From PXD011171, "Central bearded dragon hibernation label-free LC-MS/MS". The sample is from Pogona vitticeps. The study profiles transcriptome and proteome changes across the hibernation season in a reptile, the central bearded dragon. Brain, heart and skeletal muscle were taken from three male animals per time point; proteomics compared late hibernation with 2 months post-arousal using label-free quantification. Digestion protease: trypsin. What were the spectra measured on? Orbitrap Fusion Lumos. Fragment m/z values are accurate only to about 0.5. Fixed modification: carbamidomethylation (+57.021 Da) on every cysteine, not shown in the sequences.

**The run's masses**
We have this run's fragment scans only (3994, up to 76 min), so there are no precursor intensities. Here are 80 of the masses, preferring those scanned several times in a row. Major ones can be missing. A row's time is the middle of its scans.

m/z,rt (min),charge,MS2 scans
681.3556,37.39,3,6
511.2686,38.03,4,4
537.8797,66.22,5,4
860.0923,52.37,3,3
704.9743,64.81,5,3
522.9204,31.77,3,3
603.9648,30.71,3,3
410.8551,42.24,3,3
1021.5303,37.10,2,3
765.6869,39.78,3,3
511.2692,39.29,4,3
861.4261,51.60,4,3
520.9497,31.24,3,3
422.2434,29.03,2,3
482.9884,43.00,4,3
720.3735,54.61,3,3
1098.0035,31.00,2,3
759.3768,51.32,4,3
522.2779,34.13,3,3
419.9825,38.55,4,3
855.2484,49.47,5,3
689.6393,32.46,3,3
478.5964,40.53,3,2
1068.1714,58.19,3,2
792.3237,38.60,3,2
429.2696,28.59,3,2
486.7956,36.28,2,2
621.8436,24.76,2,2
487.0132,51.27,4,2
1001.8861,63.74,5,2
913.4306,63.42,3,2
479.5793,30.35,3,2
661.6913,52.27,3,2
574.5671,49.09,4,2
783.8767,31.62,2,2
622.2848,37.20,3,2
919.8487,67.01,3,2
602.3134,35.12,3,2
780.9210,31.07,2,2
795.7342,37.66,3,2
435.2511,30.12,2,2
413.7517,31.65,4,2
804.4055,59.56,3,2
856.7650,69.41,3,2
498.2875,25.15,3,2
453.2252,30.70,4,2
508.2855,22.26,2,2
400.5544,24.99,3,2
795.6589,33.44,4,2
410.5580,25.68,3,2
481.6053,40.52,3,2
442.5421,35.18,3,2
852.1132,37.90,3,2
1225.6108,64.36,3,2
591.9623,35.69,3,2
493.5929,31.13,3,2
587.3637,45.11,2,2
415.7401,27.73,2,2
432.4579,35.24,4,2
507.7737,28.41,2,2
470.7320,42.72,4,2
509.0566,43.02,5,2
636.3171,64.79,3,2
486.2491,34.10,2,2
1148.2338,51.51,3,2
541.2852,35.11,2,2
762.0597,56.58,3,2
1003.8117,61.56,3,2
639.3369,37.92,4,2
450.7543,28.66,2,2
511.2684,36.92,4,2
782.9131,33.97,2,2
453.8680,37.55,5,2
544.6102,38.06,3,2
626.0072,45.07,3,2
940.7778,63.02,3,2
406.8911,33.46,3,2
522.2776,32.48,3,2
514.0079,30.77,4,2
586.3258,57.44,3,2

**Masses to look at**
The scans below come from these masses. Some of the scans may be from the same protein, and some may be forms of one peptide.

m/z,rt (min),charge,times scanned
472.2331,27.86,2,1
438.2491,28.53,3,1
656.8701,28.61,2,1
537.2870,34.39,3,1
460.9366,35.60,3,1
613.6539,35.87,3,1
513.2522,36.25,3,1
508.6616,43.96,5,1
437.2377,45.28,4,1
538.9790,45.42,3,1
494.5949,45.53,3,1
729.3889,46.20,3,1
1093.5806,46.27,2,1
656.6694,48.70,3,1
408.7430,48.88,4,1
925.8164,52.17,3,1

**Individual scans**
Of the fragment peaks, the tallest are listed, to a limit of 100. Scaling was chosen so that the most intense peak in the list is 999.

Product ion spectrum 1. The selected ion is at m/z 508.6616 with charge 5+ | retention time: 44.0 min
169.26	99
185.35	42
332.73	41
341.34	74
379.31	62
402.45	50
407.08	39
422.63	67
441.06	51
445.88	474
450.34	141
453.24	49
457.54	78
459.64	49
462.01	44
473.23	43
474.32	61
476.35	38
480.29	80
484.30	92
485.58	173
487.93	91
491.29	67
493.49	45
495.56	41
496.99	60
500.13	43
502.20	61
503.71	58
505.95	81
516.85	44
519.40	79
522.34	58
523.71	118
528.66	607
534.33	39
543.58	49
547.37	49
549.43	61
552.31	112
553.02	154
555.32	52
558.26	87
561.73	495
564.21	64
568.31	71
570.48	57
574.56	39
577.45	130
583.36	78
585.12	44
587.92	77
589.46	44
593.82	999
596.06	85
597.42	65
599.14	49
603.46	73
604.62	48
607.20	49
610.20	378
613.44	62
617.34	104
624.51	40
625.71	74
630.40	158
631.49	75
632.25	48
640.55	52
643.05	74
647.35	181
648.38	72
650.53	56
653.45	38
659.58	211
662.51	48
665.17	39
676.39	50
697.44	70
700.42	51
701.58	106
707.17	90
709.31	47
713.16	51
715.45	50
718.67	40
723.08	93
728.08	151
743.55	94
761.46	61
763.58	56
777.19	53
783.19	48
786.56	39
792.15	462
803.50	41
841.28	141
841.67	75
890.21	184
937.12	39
Candidate: YSQAPTLPVGAHVDHYSSAGVARR (prob. 0.99)
From: Liprin-alpha-3 isoform X1 (PPFIA3, A0A6J0TQA8)
Annotated peaks: [(379.31, "b3"), (450.34, "b4"), (528.66, "y15³⁺"), (547.37, "b5"), (552.31, "y10²⁺"), (558.26, "y5"), (561.73, "y16³⁺"), (593.82, "y17³⁺"), (610.20, "y11²⁺"), (630.40, "b6-H2O"), (631.49, "b6-H2O+i"), (659.58, "y12²⁺"), (728.08, "y13²⁺"), (761.46, "b7"), (792.15, "y15²⁺"), (803.50, "y8"), (841.28, "y16²⁺ or b8-NH3"), (890.21, "y17²⁺")]

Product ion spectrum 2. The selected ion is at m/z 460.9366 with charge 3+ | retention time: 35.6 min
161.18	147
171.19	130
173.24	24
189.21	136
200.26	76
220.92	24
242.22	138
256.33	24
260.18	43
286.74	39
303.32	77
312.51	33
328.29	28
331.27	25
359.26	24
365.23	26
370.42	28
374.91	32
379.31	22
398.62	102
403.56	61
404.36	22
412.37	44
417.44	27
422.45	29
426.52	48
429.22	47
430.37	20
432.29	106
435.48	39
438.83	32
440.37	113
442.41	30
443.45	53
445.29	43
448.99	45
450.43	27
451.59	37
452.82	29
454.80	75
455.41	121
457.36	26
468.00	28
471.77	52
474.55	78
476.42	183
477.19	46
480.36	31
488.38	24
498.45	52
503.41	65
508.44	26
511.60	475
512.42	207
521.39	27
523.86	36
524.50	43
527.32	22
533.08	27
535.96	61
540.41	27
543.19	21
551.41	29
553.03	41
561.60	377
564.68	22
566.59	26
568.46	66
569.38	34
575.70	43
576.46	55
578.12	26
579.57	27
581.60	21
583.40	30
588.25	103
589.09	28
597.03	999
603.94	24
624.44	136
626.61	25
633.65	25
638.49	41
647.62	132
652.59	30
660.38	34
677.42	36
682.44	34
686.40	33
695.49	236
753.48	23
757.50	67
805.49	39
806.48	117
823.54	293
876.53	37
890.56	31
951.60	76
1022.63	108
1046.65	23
Candidate: STAVAKQALAHGVK (prob. 0.99)
From: Aconitate hydratase, mitochondrial (ACO2, A0A6J0T4R1)
Annotated peaks: [(161.18, "a2"), (189.21, "b2"), (242.22, "b3-H2O"), (260.18, "b3"), (303.32, "y3"), (359.26, "b4"), (398.62, "y12³⁺"), (432.29, "y13³⁺"), (440.37, "y4"), (476.42, "y9²⁺"), (511.60, "y10²⁺ or y5"), (561.60, "y11²⁺"), (597.03, "y12²⁺"), (624.44, "y6"), (647.62, "y13²⁺"), (686.40, "b7"), (695.49, "y7"), (757.50, "b8"), (806.48, "y8-NH3"), (823.54, "y8"), (951.60, "y9"), (1022.63, "y10")]

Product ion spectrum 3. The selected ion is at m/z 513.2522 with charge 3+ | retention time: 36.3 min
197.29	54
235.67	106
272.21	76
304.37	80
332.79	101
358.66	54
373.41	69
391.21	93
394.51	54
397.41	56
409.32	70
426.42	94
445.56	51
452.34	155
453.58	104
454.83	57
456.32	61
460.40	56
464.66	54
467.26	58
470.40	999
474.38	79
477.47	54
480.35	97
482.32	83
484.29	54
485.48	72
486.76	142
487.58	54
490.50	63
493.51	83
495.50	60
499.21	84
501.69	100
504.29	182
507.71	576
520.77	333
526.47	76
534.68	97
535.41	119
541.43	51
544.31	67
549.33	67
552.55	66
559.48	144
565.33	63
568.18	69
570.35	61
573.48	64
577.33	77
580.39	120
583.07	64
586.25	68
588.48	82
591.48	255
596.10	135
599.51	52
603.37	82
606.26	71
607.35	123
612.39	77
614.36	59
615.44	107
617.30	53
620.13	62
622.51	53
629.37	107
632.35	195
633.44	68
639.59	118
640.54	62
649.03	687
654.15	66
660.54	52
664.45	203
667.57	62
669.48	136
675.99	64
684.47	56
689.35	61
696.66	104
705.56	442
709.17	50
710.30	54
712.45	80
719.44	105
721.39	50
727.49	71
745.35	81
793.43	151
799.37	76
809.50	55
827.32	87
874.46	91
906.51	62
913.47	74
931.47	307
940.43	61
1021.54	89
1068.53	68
Candidate: KIDCDLEGHPTPR (prob. 0.99)
From: transketolase (TKTL1, A0A6J0TKD4)
Annotated peaks: [(235.67, "y4²⁺"), (272.21, "y2"), (304.37, "y5²⁺"), (332.79, "y6²⁺"), (397.41, "y7²⁺"), (452.34, "y4-H2O"), (470.40, "y4"), (499.21, "b4-H2O"), (534.68, "b9²⁺"), (591.48, "y10²⁺"), (607.35, "y5"), (614.36, "b5-H2O"), (632.35, "b5"), (633.44, "b5+i"), (649.03, "y11²⁺"), (664.45, "y6"), (705.56, "y12²⁺"), (745.35, "b6"), (793.43, "y7"), (874.46, "b7"), (906.51, "y8"), (913.47, "b8-H2O"), (931.47, "b8"), (1021.54, "y9"), (1068.53, "b9")]

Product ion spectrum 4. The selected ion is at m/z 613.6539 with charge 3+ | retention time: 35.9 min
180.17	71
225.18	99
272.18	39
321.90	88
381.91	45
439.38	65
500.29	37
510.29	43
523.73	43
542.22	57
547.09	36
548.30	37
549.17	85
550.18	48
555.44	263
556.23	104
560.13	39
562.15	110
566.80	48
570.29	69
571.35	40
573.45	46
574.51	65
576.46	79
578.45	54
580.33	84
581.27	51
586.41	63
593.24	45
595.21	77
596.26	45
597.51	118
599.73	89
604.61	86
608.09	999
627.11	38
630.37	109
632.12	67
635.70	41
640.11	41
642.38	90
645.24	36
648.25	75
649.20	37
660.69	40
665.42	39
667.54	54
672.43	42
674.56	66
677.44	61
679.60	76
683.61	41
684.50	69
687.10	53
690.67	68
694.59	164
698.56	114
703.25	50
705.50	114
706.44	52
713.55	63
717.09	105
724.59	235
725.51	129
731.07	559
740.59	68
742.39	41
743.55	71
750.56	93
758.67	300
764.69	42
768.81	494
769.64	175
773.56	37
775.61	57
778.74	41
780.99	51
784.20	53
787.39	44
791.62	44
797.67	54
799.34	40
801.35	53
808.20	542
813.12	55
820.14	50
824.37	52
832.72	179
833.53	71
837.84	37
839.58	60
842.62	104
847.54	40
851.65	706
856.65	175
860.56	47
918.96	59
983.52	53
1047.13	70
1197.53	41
Candidate: HSVQQSTSQVDTIRPR (prob. 0.99)
From: Dedicator of cytokinesis protein 3 isoform X1 (DOCK3, A0ABM5FKF4)
Annotated peaks: [(225.18, "b2"), (272.18, "y2"), (321.90, "y5²⁺"), (580.33, "b5"), (599.73, "b11²⁺"), (608.09, "parent-H2O³⁺"), (630.37, "y11²⁺"), (642.38, "y5"), (667.54, "b6"), (694.59, "y12²⁺"), (758.67, "y13²⁺"), (808.20, "y14²⁺"), (842.62, "y15-H2O²⁺"), (851.65, "y15²⁺"), (856.65, "y7"), (983.52, "b9"), (1197.53, "b11")]

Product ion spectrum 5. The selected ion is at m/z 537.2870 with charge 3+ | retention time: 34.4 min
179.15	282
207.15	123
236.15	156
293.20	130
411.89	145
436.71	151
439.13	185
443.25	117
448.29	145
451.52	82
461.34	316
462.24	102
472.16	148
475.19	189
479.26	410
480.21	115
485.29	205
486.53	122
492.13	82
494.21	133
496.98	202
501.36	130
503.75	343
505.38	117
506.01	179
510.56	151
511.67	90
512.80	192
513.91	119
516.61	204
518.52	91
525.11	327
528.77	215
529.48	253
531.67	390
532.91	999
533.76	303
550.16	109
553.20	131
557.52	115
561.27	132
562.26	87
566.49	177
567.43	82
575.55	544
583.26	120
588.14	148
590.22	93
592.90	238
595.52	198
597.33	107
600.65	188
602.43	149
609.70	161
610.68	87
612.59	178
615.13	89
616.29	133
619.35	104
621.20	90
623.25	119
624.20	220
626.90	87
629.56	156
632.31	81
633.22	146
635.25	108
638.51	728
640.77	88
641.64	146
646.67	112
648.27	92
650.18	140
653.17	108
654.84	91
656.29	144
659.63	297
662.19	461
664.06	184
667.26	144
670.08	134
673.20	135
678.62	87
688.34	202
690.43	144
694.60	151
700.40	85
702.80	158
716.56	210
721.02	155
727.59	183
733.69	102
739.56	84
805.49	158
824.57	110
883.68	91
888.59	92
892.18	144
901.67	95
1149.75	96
Candidate: HKVKSQGAIVTPAGGC (prob. 0.99)
From: GTP-binding protein 1 (GTPBP1, A0A6J0T8K8)
Annotated peaks: [(179.15, "y1"), (236.15, "y2"), (293.20, "y3"), (461.34, "y5"), (462.24, "y5+i"), (475.19, "b9²⁺ or b4-H2O"), (525.11, "b10²⁺"), (531.67, "parent-H2O³⁺"), (575.55, "b11²⁺"), (624.20, "b12²⁺"), (659.63, "b13²⁺"), (690.43, "b6-H2O"), (716.56, "b15²⁺"), (1149.75, "b11")]

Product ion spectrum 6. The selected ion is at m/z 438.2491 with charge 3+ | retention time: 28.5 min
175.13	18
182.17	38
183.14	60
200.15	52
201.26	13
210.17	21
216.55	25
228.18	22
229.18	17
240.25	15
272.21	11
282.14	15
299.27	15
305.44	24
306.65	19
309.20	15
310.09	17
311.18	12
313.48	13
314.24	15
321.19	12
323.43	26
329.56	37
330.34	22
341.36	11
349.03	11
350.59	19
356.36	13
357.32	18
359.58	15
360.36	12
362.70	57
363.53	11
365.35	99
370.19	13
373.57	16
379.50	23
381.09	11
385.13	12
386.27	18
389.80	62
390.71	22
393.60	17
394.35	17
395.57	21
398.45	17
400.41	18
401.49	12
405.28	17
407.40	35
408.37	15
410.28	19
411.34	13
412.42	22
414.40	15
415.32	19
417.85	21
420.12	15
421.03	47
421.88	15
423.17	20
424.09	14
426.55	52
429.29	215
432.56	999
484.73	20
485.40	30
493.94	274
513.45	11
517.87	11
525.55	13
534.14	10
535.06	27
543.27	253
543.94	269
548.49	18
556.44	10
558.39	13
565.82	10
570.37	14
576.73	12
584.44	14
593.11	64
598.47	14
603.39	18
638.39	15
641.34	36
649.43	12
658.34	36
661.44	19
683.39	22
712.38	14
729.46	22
Candidate: QVVEKAPERTR (prob. 0.99)
From: RNA helicase (DHX36, A0A6J0SRR7)
Annotated peaks: [(200.15, "a2"), (210.17, "b2-H2O"), (228.18, "b2"), (365.35, "y6²⁺"), (429.29, "y7²⁺"), (493.94, "y8²⁺"), (543.27, "y9²⁺ or y4-H2O"), (658.34, "y5"), (729.46, "y6")]

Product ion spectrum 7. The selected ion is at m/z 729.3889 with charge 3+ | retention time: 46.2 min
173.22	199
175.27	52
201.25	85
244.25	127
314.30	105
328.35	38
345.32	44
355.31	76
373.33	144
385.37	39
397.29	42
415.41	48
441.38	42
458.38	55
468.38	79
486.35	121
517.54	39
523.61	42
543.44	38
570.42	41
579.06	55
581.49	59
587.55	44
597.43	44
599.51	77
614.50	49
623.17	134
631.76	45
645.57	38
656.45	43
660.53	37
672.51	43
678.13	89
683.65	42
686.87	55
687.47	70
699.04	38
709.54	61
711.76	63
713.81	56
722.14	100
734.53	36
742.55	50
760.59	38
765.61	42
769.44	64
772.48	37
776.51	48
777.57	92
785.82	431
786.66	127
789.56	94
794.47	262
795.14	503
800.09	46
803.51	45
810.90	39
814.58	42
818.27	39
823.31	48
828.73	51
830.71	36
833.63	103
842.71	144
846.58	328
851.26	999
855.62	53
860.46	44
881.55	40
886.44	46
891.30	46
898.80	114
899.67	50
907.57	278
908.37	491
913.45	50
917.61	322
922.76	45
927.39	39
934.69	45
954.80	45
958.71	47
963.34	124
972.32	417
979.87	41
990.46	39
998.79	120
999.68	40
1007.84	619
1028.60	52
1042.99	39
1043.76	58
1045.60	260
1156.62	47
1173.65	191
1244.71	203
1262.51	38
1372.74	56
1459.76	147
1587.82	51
Candidate: TAAELLQSQAQQAGGSQTLKR (prob. 0.99)
From: Septin (SEPTIN6, A0ABM5EW90)
Annotated peaks: [(173.22, "b2"), (175.27, "y1"), (244.25, "b3"), (373.33, "b4"), (468.38, "b5-H2O"), (486.35, "b5"), (517.54, "y4"), (523.61, "y10²⁺"), (581.49, "b6-H2O"), (587.55, "y11²⁺"), (599.51, "b6"), (623.17, "y12²⁺"), (645.57, "y5"), (678.13, "y13-H2O²⁺"), (686.87, "y13²⁺"), (709.54, "b7-H2O"), (772.48, "y7-NH3"), (789.56, "y7"), (794.47, "y15²⁺"), (814.58, "b8"), (846.58, "y8"), (851.26, "y16²⁺"), (898.80, "y17-H2O²⁺"), (907.57, "y17²⁺"), (917.61, "y9"), (963.34, "y18-H2O²⁺"), (972.32, "y18²⁺"), (998.79, "y19-H2O²⁺"), (1007.84, "y19²⁺"), (1028.60, "y10-NH3"), (1045.60, "y10"), (1173.65, "y11"), (1244.71, "y12"), (1372.74, "y13"), (1459.76, "y14"), (1587.82, "y15")]

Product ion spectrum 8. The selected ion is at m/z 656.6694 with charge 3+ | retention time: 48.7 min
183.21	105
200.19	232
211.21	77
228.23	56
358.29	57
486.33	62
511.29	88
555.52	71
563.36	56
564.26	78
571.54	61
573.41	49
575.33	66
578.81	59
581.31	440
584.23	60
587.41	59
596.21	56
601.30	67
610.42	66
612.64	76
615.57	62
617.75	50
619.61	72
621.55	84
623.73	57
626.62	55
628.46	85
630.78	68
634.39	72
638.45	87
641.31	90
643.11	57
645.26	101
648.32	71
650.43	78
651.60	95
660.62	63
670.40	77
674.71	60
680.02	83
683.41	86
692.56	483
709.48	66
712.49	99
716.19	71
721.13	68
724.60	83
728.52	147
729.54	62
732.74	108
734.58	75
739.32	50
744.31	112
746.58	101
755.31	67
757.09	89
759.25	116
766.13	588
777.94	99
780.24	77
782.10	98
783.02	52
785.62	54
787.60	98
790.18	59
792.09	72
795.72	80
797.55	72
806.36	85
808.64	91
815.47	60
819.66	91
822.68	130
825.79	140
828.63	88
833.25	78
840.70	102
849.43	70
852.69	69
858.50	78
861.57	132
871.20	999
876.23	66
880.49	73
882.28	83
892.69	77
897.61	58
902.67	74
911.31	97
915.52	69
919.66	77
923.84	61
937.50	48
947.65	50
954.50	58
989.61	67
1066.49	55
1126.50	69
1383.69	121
Candidate: NIPIFPCHKNCTPTLR (prob. 0.99)
From: Regulator of G-protein signaling 7 isoform X1 (RGS7, A0ABM5FV32)
Annotated peaks: [(200.19, "a2"), (228.23, "b2"), (486.33, "y4"), (511.29, "y12³⁺"), (581.31, "y14³⁺"), (587.41, "y5"), (692.56, "y11²⁺"), (757.09, "y12-H2O²⁺"), (766.13, "y12²⁺"), (822.68, "y13²⁺"), (840.70, "b14²⁺"), (861.57, "y7"), (871.20, "y14²⁺"), (897.61, "b15²⁺"), (989.61, "y8"), (1126.50, "y9"), (1383.69, "y11")]

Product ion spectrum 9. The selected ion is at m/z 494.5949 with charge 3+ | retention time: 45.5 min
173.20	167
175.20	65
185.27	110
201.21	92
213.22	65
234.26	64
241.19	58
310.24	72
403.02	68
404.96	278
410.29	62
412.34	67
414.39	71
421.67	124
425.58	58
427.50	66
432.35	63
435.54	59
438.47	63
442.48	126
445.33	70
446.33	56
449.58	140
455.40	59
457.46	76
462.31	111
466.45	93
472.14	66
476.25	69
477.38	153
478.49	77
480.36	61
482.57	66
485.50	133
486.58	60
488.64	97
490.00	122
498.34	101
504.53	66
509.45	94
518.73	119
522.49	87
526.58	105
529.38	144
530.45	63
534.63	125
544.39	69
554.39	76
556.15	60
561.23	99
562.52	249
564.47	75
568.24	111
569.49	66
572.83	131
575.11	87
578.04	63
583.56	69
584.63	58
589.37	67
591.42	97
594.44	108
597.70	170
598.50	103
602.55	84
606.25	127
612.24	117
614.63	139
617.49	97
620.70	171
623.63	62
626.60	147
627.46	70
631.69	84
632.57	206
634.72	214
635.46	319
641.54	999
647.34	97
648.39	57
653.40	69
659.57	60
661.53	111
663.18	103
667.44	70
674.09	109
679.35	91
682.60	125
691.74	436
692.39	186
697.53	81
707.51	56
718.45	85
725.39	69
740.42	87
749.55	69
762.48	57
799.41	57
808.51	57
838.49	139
Candidate: VTSASLDGSLGRYR (prob. 0.98)
From: Liprin-alpha-3 isoform X1 (PPFIA3, A0A6J0TQA8)
Annotated peaks: [(173.20, "a2"), (175.20, "y1"), (201.21, "b2"), (404.96, "y7²⁺"), (462.31, "y8²⁺"), (466.45, "b10²⁺"), (518.73, "y9²⁺"), (562.52, "y10²⁺"), (572.83, "b12²⁺"), (641.54, "y12²⁺"), (691.74, "y13²⁺"), (808.51, "y7")]

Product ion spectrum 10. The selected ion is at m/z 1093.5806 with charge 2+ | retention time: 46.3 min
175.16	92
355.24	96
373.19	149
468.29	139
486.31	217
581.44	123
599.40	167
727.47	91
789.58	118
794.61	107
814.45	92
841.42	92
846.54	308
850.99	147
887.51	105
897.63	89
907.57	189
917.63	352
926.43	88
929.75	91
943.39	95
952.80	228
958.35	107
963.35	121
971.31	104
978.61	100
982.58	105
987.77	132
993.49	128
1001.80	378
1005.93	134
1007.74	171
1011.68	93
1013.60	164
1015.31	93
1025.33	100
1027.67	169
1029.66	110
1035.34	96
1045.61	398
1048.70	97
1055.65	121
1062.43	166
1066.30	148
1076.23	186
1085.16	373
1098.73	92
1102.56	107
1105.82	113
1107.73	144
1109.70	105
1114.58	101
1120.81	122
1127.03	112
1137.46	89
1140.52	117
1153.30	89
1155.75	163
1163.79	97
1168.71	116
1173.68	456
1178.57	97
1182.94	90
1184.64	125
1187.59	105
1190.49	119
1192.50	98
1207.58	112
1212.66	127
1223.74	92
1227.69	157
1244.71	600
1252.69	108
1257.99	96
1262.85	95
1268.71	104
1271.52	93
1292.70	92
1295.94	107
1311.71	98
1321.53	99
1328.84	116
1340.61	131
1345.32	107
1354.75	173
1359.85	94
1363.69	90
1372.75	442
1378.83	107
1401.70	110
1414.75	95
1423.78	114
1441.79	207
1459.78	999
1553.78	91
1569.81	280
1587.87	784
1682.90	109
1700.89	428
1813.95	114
Same neutral mass as scan 7, at another charge and at about the same time. Recurring here: scan 7's y12, y13, y14, y15, y15²⁺, y16²⁺, y17²⁺ and y19²⁺.
Candidate: TAAELLQSQAQQAGGSQTLKR (prob. 0.99)
From: Septin (SEPTIN6, A0ABM5EW90)
Annotated peaks: [(175.16, "y1"), (355.24, "b4-H2O"), (373.19, "b4"), (468.29, "b5-H2O"), (486.31, "b5"), (581.44, "b6-H2O"), (599.40, "b6"), (727.47, "b7"), (789.58, "y7"), (794.61, "y15²⁺"), (814.45, "b8"), (846.54, "y8"), (850.99, "y16²⁺"), (907.57, "y17²⁺"), (917.63, "y9"), (1007.74, "y19²⁺"), (1013.60, "b10"), (1045.61, "y10"), (1173.68, "y11"), (1227.69, "y12-NH3"), (1244.71, "y12"), (1252.69, "b12-NH3"), (1340.61, "b13"), (1354.75, "y13-H2O"), (1372.75, "y13"), (1441.79, "y14-H2O"), (1459.78, "y14"), (1569.81, "y15-H2O"), (1587.87, "y15"), (1682.90, "y16-H2O"), (1700.89, "y16"), (1813.95, "y17")]

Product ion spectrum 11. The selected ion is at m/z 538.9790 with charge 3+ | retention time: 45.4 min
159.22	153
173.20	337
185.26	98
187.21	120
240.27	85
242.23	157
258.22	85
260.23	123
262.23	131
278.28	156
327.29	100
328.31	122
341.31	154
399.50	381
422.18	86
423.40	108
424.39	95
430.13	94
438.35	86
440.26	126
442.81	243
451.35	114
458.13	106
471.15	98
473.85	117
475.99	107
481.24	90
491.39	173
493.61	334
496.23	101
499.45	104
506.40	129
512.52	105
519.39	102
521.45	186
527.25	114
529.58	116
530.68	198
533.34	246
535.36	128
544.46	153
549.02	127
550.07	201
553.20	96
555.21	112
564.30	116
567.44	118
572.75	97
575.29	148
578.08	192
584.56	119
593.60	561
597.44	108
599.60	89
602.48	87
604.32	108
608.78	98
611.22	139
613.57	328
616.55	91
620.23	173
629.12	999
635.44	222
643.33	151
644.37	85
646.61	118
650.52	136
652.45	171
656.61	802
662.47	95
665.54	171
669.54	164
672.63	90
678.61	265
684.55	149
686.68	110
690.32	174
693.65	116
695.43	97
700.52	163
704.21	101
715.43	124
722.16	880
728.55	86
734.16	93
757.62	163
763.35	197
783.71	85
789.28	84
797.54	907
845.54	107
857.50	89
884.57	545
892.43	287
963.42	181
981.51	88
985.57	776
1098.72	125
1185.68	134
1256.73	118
Candidate: TASVASITSPGVQLRK (prob. 0.99)
From: Liprin-alpha-3 isoform X1 (PPFIA3, A0A6J0TQA8)
Annotated peaks: [(173.20, "b2"), (260.23, "b3"), (399.50, "y7²⁺"), (430.13, "b5"), (442.81, "y8²⁺"), (493.61, "y9²⁺"), (533.34, "parent-H2O³⁺"), (544.46, "y4"), (550.07, "y10²⁺"), (593.60, "y11²⁺"), (629.12, "y12²⁺"), (643.33, "y5"), (656.61, "b14²⁺"), (678.61, "y13²⁺"), (700.52, "y6"), (722.16, "y14²⁺"), (757.62, "y15²⁺"), (797.54, "y7"), (884.57, "y8"), (985.57, "y9"), (1098.72, "y10"), (1185.68, "y11"), (1256.73, "y12")]

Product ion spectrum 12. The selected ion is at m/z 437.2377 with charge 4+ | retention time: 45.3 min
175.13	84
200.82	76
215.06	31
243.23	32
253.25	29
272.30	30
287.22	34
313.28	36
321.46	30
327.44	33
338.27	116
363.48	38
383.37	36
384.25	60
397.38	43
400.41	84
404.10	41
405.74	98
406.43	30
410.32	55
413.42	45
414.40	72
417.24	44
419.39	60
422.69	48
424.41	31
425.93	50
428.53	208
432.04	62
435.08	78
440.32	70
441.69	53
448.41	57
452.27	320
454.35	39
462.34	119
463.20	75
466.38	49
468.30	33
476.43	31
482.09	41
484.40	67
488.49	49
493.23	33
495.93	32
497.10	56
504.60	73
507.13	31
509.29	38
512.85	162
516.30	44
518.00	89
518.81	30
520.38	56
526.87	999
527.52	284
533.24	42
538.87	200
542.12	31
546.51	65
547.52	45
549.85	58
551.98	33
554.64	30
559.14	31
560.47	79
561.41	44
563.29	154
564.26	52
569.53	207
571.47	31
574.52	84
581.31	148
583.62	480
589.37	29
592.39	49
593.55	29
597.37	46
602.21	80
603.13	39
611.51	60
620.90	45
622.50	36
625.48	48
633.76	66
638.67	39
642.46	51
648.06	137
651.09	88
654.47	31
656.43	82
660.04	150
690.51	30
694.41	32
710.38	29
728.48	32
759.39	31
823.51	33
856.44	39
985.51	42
Candidate: LRGTPERIELENYR (prob. 0.99)
From: F-actin-monooxygenase MICAL3 isoform X1 (MICAL3, A0ABM5GE47)
Annotated peaks: [(175.13, "y1"), (253.25, "b2-NH3"), (338.27, "y2"), (405.74, "b7²⁺"), (410.32, "b4-H2O"), (452.27, "y3"), (462.34, "b8²⁺"), (518.00, "b9-H2O²⁺"), (526.87, "b9²⁺"), (563.29, "y4-H2O"), (574.52, "b10-H2O²⁺"), (581.31, "y4"), (583.62, "b10²⁺"), (648.06, "b11²⁺"), (651.09, "y10-H2O²⁺"), (654.47, "b6"), (660.04, "y10²⁺"), (694.41, "y5"), (823.51, "y6")]

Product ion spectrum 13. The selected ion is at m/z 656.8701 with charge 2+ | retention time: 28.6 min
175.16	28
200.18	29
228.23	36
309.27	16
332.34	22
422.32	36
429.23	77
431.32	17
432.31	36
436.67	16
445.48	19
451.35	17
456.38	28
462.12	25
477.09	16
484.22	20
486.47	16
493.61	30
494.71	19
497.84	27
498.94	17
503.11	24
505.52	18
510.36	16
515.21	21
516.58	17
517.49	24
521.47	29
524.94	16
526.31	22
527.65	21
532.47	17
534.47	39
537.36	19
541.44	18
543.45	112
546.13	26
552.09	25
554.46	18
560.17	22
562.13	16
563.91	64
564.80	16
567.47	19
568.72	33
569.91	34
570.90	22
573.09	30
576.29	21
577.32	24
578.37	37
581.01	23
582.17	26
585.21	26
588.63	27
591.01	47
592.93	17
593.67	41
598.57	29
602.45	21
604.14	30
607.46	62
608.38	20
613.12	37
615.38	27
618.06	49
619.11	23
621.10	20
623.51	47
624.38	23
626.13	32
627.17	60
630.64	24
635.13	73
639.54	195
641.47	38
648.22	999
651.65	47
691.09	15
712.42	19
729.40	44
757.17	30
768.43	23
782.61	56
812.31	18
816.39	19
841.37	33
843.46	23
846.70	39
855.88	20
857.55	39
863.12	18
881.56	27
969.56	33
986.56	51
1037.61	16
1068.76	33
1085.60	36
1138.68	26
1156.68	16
Candidate: QVVEKAPERTR (prob. 0.99)
From: RNA helicase (DHX36, A0A6J0SRR7)
Annotated peaks: [(175.16, "y1"), (200.18, "a2"), (228.23, "b2"), (432.31, "y3"), (456.38, "b4"), (543.45, "y9²⁺"), (648.22, "parent-H2O²⁺"), (729.40, "y6"), (857.55, "y7"), (881.56, "b8"), (969.56, "y8-NH3"), (986.56, "y8"), (1037.61, "b9"), (1085.60, "y9"), (1138.68, "b10")]

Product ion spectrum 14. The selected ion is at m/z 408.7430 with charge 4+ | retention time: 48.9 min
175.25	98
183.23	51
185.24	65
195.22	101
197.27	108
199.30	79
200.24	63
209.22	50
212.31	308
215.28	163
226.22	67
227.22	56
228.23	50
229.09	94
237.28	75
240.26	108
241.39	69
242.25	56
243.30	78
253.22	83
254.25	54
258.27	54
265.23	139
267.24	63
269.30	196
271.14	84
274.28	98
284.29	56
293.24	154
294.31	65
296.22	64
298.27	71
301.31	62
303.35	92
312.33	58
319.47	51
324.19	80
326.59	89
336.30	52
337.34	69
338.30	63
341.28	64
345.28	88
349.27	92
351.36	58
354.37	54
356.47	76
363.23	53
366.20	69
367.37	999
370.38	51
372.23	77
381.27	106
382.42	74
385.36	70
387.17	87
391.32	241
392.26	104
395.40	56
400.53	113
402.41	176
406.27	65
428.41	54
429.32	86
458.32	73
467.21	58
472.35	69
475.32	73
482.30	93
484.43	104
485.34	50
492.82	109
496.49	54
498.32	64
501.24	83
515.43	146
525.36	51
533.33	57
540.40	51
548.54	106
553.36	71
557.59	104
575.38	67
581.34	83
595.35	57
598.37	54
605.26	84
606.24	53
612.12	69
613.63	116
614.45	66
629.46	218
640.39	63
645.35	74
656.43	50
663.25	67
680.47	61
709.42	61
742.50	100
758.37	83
Candidate: YELLEKNINIVRK (prob. 0.98)
From: Aconitate hydratase, mitochondrial (ACO2, A0A6J0T4R1)
Annotated peaks: [(265.23, "a2"), (293.24, "b2"), (303.35, "y2"), (402.41, "y3"), (406.27, "b3"), (492.82, "y8²⁺"), (515.43, "y4"), (557.59, "y9²⁺"), (629.46, "y5"), (742.50, "y6")]

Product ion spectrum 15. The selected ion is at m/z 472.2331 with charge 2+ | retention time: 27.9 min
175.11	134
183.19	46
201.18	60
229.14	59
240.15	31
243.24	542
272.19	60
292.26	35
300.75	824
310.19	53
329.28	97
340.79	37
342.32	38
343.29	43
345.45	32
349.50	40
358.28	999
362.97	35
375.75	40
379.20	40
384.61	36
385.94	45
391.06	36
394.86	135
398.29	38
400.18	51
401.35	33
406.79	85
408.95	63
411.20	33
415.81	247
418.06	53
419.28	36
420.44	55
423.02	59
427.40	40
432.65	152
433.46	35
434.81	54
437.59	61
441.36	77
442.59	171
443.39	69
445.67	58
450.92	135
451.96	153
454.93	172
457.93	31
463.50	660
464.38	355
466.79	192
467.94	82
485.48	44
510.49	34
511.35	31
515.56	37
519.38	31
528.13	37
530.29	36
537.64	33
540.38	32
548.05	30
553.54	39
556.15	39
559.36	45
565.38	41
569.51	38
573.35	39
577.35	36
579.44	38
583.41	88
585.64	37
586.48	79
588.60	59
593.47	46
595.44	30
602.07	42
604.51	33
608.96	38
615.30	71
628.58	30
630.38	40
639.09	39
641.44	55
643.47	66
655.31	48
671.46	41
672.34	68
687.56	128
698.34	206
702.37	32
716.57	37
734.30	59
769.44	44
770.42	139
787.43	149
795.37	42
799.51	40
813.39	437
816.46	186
Candidate: GDKGPQGER (prob. 0.98)
From: Collagen alpha-2(I) chain (COL1A2, A0ABM5GML4)
Annotated peaks: [(175.11, "y1"), (358.28, "b4"), (463.50, "parent-H2O²⁺"), (583.41, "b6"), (769.44, "b8")]

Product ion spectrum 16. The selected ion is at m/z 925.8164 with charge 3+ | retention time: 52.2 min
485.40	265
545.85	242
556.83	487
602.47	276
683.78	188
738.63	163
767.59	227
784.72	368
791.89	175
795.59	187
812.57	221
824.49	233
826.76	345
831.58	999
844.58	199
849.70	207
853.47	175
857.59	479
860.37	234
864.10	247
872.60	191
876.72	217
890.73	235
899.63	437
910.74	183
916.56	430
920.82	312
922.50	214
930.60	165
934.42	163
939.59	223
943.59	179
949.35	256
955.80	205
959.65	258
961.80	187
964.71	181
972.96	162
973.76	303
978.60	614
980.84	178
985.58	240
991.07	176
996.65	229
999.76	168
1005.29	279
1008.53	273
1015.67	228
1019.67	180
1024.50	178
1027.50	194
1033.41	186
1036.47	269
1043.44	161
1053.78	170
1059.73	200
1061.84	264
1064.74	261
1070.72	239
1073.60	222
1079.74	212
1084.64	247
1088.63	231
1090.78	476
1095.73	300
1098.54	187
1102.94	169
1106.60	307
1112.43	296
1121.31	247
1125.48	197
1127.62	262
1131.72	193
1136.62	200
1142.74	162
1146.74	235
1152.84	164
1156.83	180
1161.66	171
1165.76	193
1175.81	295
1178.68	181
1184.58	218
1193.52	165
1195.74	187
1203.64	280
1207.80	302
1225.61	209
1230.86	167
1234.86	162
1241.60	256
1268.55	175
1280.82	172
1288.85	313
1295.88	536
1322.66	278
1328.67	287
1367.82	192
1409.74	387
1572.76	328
Candidate: TRKVPQGPPEIYSDTQFPSLQSTAK (prob. 0.99)
From: Protein CDV3 homolog isoform X1 (CDV3, A0A6J0UI03)
Annotated peaks: [(485.40, "b4"), (545.85, "b10²⁺"), (602.47, "b11²⁺"), (767.59, "b7"), (784.72, "b14²⁺"), (831.58, "y8"), (899.63, "b16²⁺"), (943.59, "b9-H2O"), (972.96, "b17²⁺"), (978.60, "y9"), (1005.29, "y18²⁺"), (1073.60, "b10-NH3"), (1088.63, "y10-H2O or y20-H2O²⁺"), (1090.78, "b10"), (1106.60, "y10"), (1195.74, "y22²⁺"), (1203.64, "b11"), (1207.80, "y11"), (1322.66, "y12"), (1409.74, "y13"), (1572.76, "y14")]

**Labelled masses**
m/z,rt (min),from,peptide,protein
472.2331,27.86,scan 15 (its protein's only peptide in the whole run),GDKGPQGER,COL1A2 (rests on one peptide)
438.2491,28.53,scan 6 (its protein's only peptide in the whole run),QVVEKAPERTR,DHX36 (rests on one peptide)
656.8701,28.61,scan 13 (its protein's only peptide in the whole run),QVVEKAPERTR,DHX36 (rests on one peptide)
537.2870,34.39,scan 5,HKVKSQGAIVTPAGGC,GTPBP1
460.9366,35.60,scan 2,STAVAKQALAHGVK,ACO2
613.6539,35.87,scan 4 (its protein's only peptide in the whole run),HSVQQSTSQVDTIRPR,DOCK3 (rests on one peptide)
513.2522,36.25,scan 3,KIDCDLEGHPTPR,TKTL1
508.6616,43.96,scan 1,YSQAPTLPVGAHVDHYSSAGVARR,PPFIA3
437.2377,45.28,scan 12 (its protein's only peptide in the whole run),LRGTPERIELENYR,MICAL3 (rests on one peptide)
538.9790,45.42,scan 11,TASVASITSPGVQLRK,PPFIA3
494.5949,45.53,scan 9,VTSASLDGSLGRYR,PPFIA3
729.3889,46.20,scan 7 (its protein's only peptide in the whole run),TAAELLQSQAQQAGGSQTLKR,SEPTIN6 (rests on one peptide)
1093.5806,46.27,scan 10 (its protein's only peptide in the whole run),TAAELLQSQAQQAGGSQTLKR,SEPTIN6 (rests on one peptide)
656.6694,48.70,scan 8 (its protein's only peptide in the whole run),NIPIFPCHKNCTPTLR,RGS7 (rests on one peptide)
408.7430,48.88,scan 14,YELLEKNINIVRK,ACO2
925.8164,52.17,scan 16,TRKVPQGPPEIYSDTQFPSLQSTAK,CDV3

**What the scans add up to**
- Scans 1, 9 and 11: 3 peptides of Liprin-alpha-3 isoform X1 (PPFIA3, A0A6J0TQA8). These scans cover residues 518-541, 644-657 and 1168-1183 of its 1206 residues.
- Scans 2 and 14: 2 peptides of Aconitate hydratase, mitochondrial (ACO2, A0A6J0T4R1). These scans cover residues 47-59 and 398-411 of its 783 residues.